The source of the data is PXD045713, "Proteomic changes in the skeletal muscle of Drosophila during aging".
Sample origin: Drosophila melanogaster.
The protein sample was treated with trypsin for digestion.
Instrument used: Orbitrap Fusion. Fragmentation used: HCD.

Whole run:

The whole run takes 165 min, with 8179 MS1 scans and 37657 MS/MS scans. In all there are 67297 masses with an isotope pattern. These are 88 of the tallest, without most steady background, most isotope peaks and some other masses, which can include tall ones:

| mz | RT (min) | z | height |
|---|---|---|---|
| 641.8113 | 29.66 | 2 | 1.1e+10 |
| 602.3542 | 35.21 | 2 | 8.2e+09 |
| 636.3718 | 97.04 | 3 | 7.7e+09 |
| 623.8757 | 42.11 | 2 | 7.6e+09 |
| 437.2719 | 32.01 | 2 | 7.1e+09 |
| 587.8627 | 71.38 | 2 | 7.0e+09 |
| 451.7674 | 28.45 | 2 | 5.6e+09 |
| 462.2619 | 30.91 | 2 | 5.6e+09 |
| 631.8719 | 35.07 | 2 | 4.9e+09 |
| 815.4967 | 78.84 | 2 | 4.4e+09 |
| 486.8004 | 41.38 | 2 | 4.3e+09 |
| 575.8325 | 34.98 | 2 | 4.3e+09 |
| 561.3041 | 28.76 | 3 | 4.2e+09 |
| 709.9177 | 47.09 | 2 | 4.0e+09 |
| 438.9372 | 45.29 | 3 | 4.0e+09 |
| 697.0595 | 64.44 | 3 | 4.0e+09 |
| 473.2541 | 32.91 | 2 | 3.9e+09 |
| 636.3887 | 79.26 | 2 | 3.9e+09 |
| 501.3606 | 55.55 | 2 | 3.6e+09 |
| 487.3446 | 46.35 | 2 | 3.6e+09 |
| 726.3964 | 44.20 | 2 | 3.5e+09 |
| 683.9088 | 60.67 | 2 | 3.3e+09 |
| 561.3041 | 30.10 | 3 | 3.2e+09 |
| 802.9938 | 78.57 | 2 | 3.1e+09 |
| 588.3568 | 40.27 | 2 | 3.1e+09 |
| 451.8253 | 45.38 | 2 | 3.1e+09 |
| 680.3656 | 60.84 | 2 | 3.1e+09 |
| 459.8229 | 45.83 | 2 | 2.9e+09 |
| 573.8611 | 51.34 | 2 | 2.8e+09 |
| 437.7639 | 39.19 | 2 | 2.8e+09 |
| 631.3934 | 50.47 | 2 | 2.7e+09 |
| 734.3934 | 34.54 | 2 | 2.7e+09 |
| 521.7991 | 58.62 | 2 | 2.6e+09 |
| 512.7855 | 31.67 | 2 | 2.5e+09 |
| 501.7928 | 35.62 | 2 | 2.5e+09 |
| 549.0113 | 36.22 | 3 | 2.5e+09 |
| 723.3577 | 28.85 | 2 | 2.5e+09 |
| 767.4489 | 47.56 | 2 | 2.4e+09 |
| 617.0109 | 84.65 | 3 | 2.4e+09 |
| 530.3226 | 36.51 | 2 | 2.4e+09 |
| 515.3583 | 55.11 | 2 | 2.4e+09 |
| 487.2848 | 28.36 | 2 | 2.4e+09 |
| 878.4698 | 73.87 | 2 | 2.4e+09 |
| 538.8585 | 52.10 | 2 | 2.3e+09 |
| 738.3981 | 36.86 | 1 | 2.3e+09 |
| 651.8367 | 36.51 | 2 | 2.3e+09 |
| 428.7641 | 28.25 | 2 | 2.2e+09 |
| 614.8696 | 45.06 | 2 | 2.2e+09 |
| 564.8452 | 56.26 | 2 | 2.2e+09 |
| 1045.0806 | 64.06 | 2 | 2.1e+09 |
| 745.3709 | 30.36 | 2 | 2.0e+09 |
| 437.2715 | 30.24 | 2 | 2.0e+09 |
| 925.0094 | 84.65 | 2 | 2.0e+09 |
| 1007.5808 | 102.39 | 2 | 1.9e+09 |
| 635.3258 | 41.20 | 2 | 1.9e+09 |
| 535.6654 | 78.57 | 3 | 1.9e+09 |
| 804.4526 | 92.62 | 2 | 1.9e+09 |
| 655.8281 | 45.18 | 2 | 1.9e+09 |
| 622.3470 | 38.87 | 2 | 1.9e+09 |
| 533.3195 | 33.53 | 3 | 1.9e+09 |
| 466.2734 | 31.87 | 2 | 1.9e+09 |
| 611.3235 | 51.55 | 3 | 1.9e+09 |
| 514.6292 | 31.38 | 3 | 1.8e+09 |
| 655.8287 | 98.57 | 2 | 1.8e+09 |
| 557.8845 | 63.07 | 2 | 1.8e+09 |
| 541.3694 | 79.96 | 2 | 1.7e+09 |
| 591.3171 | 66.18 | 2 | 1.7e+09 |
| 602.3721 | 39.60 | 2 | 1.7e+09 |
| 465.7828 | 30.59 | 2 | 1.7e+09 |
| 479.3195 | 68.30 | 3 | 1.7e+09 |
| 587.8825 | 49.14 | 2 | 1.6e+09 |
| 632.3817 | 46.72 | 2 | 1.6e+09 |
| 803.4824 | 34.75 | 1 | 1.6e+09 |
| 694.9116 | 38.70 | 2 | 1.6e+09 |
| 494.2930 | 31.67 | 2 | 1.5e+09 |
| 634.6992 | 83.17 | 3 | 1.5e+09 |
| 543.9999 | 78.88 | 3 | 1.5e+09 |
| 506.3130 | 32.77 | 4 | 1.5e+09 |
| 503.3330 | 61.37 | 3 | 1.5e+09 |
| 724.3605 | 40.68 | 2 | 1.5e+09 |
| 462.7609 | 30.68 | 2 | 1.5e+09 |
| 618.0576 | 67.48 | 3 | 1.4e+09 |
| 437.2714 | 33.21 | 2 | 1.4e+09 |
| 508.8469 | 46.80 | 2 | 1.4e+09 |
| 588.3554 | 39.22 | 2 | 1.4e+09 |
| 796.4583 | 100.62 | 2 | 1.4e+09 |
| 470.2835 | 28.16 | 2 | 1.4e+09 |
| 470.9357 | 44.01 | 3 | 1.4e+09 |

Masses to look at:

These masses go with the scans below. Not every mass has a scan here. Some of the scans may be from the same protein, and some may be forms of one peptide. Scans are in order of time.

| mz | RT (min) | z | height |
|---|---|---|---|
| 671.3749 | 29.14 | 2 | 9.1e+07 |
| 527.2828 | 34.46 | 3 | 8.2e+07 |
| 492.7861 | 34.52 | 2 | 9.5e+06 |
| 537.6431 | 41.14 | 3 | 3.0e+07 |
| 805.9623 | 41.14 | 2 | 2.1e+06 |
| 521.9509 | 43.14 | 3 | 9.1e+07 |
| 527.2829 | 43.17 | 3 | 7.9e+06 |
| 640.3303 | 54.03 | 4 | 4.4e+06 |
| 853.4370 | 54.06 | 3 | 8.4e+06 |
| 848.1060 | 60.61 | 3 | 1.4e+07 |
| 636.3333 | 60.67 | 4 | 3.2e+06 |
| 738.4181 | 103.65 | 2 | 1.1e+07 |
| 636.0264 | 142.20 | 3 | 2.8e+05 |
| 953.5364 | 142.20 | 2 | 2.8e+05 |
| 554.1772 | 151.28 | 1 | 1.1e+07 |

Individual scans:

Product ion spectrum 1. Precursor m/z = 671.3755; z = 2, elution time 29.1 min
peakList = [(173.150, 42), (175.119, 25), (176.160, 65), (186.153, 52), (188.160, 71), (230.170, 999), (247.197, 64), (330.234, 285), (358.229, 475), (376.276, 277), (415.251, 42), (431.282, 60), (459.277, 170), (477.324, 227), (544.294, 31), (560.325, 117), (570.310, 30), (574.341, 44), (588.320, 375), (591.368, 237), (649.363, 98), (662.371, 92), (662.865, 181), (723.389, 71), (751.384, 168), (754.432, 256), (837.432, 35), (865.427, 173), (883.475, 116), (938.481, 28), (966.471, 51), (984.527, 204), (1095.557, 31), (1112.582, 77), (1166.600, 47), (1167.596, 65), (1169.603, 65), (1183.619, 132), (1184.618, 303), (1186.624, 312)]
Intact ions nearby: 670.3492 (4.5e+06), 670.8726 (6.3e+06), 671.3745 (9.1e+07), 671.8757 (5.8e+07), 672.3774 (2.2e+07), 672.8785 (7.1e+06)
Proposed peptides:
#1 [TMT6plex]-QTEYNTK[TMT6plex] (99%)
From: ATPase family AAA domain-containing protein 3A homolog (bor, Q9VEX6)
Assigned peaks: 230.170 = whole tag, 330.234 = a1, 358.229 = b1, 376.276 = y1, 431.282 = a2, 459.277 = b2, 477.324 = y2, 560.325 = a3, 570.310 = b3-18, 574.341 = y3-17, 588.320 = b3, 591.368 = y3, 662.371 = p-18^2+, 662.865 = p-17^2+, 723.389 = a4, 751.384 = b4, 754.432 = y4, 837.432 = a5, 865.427 = b5, 883.475 = y5, 938.481 = a6, 966.471 = b6, 984.527 = y6

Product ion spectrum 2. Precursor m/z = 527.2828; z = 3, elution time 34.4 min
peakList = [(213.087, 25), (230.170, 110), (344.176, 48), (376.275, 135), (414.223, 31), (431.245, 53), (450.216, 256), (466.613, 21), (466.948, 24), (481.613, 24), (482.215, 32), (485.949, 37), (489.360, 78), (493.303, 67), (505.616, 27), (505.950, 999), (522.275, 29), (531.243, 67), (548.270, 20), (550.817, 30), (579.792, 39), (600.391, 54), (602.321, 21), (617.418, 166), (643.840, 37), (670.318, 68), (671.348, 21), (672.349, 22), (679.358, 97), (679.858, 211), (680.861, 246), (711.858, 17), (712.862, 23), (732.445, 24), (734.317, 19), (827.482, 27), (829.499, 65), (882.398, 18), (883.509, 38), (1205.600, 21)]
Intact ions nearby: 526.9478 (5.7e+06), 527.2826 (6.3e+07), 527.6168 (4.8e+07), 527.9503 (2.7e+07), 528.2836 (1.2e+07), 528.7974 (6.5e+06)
Proposed peptides:
#1 [+229.1629]-M[+15.9949]CDRPDQLK[+229.1629] (90%)
From: Isoform Indirect flight muscle of Myosin light chain alkali (Mlc1, P06742-2)
Assigned peaks: 230.170 = whole tag, 376.275 = y1, 482.215 = b6^2+, 489.360 = y2, 493.303 = y6^2+, 505.950 = p-64^3+, 531.243 = b3-64, 550.817 = y7^2+, 600.391 = y3-17, 602.321 = y8^2+, 617.418 = y3, 732.445 = y4, 734.317 = b4-17, 829.499 = y5

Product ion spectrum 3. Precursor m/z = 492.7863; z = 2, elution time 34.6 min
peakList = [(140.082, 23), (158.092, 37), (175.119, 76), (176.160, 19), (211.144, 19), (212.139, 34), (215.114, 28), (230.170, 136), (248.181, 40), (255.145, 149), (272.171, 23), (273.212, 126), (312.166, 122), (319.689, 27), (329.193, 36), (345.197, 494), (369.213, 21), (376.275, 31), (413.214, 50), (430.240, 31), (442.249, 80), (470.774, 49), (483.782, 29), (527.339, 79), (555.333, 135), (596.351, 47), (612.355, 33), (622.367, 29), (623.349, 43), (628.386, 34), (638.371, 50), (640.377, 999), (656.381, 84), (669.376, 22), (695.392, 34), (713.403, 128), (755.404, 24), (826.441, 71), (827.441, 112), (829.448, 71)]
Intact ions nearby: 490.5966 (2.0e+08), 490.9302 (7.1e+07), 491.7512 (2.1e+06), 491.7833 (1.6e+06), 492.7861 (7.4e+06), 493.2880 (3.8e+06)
Proposed peptides:
#1 [TMT6plex]-DPLTGPR (99%)
From: Ribonuclease Z, mitochondrial (RNaseZ, Q8MKW7)
Assigned peaks: 158.092 = y1-17, 175.119 = y1, 211.144 = internal PL, 230.170 = whole tag, 255.145 = y2-17, 272.171 = y2, 312.166 = y3-17, 329.193 = y3, 345.197 = b1, 369.213 = internal PLTG, 413.214 = y4-17, 430.240 = y4, 442.249 = b2, 483.782 = p-18^2+, 527.339 = a3, 555.333 = b3, 622.367 = y6-18, 623.349 = y6-17, 628.386 = a4, 638.371 = b4-18, 640.377 = y6, 656.381 = b4, 695.392 = b5-18, 713.403 = b5

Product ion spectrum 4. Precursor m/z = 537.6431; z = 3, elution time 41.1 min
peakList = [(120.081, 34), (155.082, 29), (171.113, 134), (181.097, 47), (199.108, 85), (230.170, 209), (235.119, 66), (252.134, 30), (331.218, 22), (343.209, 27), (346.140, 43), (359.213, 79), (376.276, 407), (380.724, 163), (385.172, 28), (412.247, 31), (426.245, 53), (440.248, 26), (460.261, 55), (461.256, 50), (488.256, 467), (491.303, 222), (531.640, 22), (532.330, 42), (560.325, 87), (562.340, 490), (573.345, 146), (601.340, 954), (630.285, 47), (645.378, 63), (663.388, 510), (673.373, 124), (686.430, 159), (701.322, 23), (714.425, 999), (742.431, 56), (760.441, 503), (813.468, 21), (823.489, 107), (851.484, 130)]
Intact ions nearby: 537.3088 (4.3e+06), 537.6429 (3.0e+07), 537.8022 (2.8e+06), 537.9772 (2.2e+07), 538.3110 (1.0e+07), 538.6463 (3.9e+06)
Proposed peptides:
#1 [TMT6plex]-EELLHPTADK[TMT6plex] (99%)
From: Sulfhydryl oxidase (Qsox1, Q7JQR3)
Assigned peaks: 171.113 = internal PT-28, 181.097 = internal PT-18, 199.108 = internal PT, 230.170 = whole tag, 235.119 = internal HP, 331.218 = a1, 359.213 = b1, 376.276 = y1, 380.724 = y5^2+, 385.172 = internal PTAD, 426.245 = b5^2+, 440.248 = y6-18^2+, 460.261 = a2, 488.256 = b2, 491.303 = y2, 531.640 = p-18^3+, 562.340 = y3, 573.345 = a3, 601.340 = b3, 645.378 = y4-18, 663.388 = y4, 686.430 = a4, 714.425 = b4, 742.431 = y5-18, 760.441 = y5, 823.489 = a5, 851.484 = b5

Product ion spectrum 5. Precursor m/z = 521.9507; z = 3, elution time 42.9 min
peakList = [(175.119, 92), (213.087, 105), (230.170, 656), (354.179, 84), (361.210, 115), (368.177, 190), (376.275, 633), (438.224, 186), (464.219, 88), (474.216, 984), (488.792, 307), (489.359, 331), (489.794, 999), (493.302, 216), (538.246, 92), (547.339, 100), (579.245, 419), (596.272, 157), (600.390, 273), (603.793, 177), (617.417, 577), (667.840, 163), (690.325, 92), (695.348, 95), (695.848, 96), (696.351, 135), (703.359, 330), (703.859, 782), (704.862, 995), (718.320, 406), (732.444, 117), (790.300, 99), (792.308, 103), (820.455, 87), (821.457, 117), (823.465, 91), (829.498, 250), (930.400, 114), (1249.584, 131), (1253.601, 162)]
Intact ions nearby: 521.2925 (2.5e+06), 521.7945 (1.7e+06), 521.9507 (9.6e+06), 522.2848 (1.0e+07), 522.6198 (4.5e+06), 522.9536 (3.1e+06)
Compared with scan 2, the neutral mass is about 16.00 Da lighter. Shared peaks include scan 2's y1, y2, y3, y4, y5 and y6^2+. Moved by the same mass, divided by the ion's charge: that scan's b6^2+ to 474.216.
Proposed peptides:
#1 [+229.1629]-MCDRPDQLK[+229.1629] (90%)
From: Isoform Indirect flight muscle of Myosin light chain alkali (Mlc1, P06742-2)
Assigned peaks: 213.087 = internal PD, 230.170 = whole tag, 361.210 = b1, 368.177 = b4^2+, 376.275 = y1, 464.219 = b2, 474.216 = b6^2+, 489.359 = y2, 493.302 = y6^2+, 538.246 = b7^2+, 579.245 = b3, 600.390 = y3-17, 617.417 = y3, 718.320 = b4-17, 732.444 = y4, 829.498 = y5, 930.400 = b6-17

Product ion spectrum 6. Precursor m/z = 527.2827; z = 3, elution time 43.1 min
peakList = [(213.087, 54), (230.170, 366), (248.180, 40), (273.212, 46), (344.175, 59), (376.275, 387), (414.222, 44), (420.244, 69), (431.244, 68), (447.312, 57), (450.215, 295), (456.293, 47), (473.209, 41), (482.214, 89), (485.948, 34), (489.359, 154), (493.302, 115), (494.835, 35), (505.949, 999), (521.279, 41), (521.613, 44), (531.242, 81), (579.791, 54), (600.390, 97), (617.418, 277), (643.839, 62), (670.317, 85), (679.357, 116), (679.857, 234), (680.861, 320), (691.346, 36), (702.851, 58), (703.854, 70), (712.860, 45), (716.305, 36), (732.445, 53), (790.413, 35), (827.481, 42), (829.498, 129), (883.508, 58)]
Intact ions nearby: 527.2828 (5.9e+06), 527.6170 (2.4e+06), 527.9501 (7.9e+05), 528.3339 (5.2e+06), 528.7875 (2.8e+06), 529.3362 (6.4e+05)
Same precursor as scan 2, but 9 min later. Shared peaks include that scan's b6^2+, y1, y2, y3, y4, y5 and y6^2+.
Proposed peptides:
#1 [+229.1629]-M[+15.9949]CDRPDQLK[+229.1629] (90%)
From: Isoform Indirect flight muscle of Myosin light chain alkali (Mlc1, P06742-2)
Assigned peaks: 230.170 = whole tag, 376.275 = y1, 473.209 = b6-18^2+, 482.214 = b6^2+, 489.359 = y2, 493.302 = y6^2+, 505.949 = p-64^3+, 521.279 = p-18^3+, 521.613 = p-18^3+ iso1, 531.242 = b3-64, 600.390 = y3-17, 617.418 = y3, 732.445 = y4, 829.498 = y5

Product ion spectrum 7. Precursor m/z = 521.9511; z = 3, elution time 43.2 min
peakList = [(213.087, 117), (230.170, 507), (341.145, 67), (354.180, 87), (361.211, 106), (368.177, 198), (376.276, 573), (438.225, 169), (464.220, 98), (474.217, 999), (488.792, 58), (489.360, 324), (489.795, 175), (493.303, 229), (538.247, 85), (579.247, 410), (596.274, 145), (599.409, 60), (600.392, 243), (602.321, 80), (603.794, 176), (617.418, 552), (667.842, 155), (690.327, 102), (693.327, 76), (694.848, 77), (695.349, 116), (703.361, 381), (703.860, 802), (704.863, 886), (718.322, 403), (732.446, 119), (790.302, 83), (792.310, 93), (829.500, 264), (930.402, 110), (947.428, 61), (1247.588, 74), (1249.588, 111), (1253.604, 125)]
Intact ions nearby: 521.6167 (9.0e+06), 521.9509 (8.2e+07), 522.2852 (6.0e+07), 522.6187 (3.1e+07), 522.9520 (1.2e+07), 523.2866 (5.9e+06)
The same precursor as scan 5 and at about the same time. Recurring here: that scan's b6^2+, b7^2+, y1, y2, y3, y4, y5 and y6^2+.
Proposed peptides:
#1 [+229.1629]-MCDRPDQLK[+229.1629] (90%)
From: Isoform Indirect flight muscle of Myosin light chain alkali (Mlc1, P06742-2)
Assigned peaks: 213.087 = internal PD, 230.170 = whole tag, 341.145 = internal PDQ, 361.211 = b1, 368.177 = b4^2+, 376.276 = y1, 464.220 = b2, 474.217 = b6^2+, 489.360 = y2, 493.303 = y6^2+, 538.247 = b7^2+, 579.247 = b3, 599.409 = y3-18, 600.392 = y3-17, 602.321 = y8^2+, 617.418 = y3, 718.322 = b4-17, 732.446 = y4, 829.500 = y5, 930.402 = b6-17, 947.428 = b6

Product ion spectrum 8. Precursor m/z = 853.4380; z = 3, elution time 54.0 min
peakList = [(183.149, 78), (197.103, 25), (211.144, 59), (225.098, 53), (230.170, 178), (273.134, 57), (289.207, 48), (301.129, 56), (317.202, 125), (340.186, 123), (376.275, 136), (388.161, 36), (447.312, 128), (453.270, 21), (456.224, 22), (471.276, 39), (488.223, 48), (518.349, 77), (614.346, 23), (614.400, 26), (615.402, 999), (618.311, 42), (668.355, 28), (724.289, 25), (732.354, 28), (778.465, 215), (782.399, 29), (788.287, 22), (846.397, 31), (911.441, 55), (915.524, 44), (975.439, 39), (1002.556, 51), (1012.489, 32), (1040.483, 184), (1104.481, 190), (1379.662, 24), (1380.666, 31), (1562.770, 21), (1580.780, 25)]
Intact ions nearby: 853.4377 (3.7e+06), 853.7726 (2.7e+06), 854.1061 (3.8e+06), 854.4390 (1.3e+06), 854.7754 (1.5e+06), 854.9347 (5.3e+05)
Proposed peptides:
#1 [TMT6plex]-SPGM[Oxidation]NNEEPIELSHYPAAK[TMT6plex] (99%)
From: Uncoordinated 115a, isoform B (Unc-115a, E1JIH3)
Assigned peaks: 183.149 = internal PI-28, 197.103 = internal SH-28, 211.144 = internal PI, 225.098 = internal SH, 230.170 = whole tag, 273.134 = internal HY-28, 289.207 = a1, 301.129 = internal HY, 317.202 = b1, 340.186 = internal EPI, 376.275 = y1, 388.161 = internal SHY, 447.312 = y2, 453.270 = b3-18, 471.276 = b3, 518.349 = y3, 615.402 = y4, 618.311 = b4, 668.355 = b5-64, 732.354 = b5, 778.465 = y5, 782.399 = b6-64, 846.397 = b6, 911.441 = b7-64, 915.524 = y6, 975.439 = b7, 1002.556 = y7, 1040.483 = b8-64, 1104.481 = b8, 1379.662 = b11-64, 1380.666 = b11-64 iso1

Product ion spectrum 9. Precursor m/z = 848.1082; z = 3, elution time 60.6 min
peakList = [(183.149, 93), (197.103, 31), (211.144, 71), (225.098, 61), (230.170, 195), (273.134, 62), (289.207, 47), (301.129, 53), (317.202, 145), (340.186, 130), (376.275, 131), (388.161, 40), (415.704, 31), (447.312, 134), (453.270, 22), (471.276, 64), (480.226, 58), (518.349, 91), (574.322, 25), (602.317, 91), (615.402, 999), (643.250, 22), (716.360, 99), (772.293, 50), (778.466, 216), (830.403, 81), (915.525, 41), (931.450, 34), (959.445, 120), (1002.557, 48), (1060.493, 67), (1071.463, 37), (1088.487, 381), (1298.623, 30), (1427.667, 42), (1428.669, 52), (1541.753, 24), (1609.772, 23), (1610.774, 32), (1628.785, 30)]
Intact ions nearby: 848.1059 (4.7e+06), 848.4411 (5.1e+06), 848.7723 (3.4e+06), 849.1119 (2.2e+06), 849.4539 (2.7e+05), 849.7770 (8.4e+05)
Relative to scan 8, the neutral mass is about 15.99 Da lighter. Recurring here: that scan's b3, y1, y2, y3, y4, y5, y6 and y7. Shifted by that mass: scan 8's b4 to 602.317, b5 to 716.360, b6 to 830.403, b7 to 959.445, b8 to 1088.487.
Proposed peptides:
#1 [TMT6plex]-SPGMNNEEPIELSHYPAAK[TMT6plex] (99%)
From: Uncoordinated 115a, isoform B (Unc-115a, E1JIH3)
Assigned peaks: 183.149 = internal PI-28, 197.103 = internal SH-28, 211.144 = internal PI, 225.098 = internal SH, 230.170 = whole tag, 273.134 = internal HY-28, 289.207 = a1, 301.129 = internal HY, 317.202 = b1, 340.186 = internal EPI, 376.275 = y1, 388.161 = internal SHY, 447.312 = y2, 453.270 = b3-18, 471.276 = b3, 518.349 = y3, 574.322 = a4, 602.317 = b4, 615.402 = y4, 643.250 = internal PGMNNE, 716.360 = b5, 778.466 = y5, 830.403 = b6, 915.525 = y6, 931.450 = a7, 959.445 = b7, 1002.557 = y7, 1060.493 = a8, 1071.463 = b8-17, 1088.487 = b8, 1298.623 = b10, 1427.667 = b11, 1428.669 = b11 iso1, 1609.772 = b13-18, 1610.774 = b13-18 iso1

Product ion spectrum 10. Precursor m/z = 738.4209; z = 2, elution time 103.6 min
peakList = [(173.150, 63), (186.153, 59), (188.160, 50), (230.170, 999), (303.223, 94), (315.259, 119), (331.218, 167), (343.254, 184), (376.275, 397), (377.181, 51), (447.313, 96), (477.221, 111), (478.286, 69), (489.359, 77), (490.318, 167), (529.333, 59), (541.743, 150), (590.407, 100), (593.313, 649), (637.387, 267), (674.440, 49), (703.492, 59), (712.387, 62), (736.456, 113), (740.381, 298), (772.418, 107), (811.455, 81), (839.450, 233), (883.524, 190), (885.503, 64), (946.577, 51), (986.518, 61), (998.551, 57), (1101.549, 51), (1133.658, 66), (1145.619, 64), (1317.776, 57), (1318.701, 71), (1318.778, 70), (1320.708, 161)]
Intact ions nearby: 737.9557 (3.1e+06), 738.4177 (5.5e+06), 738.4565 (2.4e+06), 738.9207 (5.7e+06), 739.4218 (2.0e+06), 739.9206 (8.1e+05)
Proposed peptides:
#1 [TMT6plex]-TFDFVFNK[TMT6plex] (99%)
From: Aminopeptidase (CG5839, Q8MRN5)
Assigned peaks: 230.170 = whole tag, 303.223 = a1, 331.218 = b1, 376.275 = y1, 478.286 = b2, 490.318 = y2, 593.313 = b3, 637.387 = y3, 712.387 = a4, 736.456 = y4, 740.381 = b4, 811.455 = a5, 839.450 = b5, 883.524 = y5, 986.518 = b6, 998.551 = y6, 1145.619 = y7

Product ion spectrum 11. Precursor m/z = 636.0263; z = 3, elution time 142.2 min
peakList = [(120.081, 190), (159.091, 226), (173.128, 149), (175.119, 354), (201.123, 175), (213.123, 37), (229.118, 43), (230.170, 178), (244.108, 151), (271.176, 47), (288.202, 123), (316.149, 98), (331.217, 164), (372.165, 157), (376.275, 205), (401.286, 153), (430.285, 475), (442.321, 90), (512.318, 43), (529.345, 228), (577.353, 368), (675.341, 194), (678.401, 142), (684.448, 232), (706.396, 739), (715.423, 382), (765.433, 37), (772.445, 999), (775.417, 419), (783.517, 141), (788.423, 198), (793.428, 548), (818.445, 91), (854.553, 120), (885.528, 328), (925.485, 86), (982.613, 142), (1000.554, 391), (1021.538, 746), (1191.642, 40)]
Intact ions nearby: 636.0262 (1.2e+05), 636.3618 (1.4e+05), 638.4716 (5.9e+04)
Proposed peptides:
#1 [TMT6plex]-TVFESLDIGWQLLR (99%)
From: V-type proton ATPase subunit B (Vha55, P31409)
Assigned peaks: 120.081 = immonium F, 159.091 = immonium W, 173.128 = internal SL-28, 175.119 = y1, 201.123 = internal SL, 229.118 = internal LD, 230.170 = whole tag, 244.108 = internal GW, 271.176 = y2-17, 288.202 = y2, 316.149 = internal SLD, 331.217 = b1, 372.165 = internal GWQ, 401.286 = y3, 430.285 = b2, 512.318 = y4-17, 529.345 = y4, 577.353 = b3, 678.401 = a4, 706.396 = b4, 715.423 = y5, 765.433 = a5, 772.445 = y6, 775.417 = b5-18, 788.423 = y13^2+, 793.428 = b5, 885.528 = y7, 1000.554 = y8, 1021.538 = b7, 1191.642 = b9

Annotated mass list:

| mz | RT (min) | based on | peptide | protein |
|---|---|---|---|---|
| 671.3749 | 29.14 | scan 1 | [TMT6plex]-QTEYNTK[TMT6plex] | bor |
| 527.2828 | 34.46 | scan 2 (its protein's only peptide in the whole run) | [+229.1629]-M[+15.9949]CDRPDQLK[+229.1629] | Mlc1 (rests on one peptide) |
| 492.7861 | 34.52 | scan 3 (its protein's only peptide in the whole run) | [TMT6plex]-DPLTGPR | RNaseZ (rests on one peptide) |
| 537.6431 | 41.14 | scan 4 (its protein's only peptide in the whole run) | [TMT6plex]-EELLHPTADK[TMT6plex] | Qsox1 (rests on one peptide) |
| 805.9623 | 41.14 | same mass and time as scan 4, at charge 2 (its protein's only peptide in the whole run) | [TMT6plex]-EELLHPTADK[TMT6plex] | Qsox1 (rests on one peptide) |
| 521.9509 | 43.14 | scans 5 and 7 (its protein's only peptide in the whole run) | [+229.1629]-MCDRPDQLK[+229.1629] | Mlc1 (rests on one peptide) |
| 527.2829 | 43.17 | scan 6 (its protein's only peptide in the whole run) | [+229.1629]-M[+15.9949]CDRPDQLK[+229.1629] | Mlc1 (rests on one peptide) |
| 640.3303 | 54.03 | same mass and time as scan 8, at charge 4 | [TMT6plex]-SPGM[Oxidation]NNEEPIELSHYPAAK[TMT6plex] | Unc-115a |
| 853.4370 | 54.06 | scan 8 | [TMT6plex]-SPGM[Oxidation]NNEEPIELSHYPAAK[TMT6plex] | Unc-115a |
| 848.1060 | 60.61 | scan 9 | [TMT6plex]-SPGMNNEEPIELSHYPAAK[TMT6plex] | Unc-115a |
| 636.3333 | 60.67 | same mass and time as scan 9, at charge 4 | [TMT6plex]-SPGMNNEEPIELSHYPAAK[TMT6plex] | Unc-115a |
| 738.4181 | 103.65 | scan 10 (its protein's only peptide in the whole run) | [TMT6plex]-TFDFVFNK[TMT6plex] | Aminopeptidase (Q8MRN5) (rests on one peptide) |
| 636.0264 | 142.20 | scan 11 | [TMT6plex]-TVFESLDIGWQLLR | Vha55 |
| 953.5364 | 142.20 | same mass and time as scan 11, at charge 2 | [TMT6plex]-TVFESLDIGWQLLR | Vha55 |
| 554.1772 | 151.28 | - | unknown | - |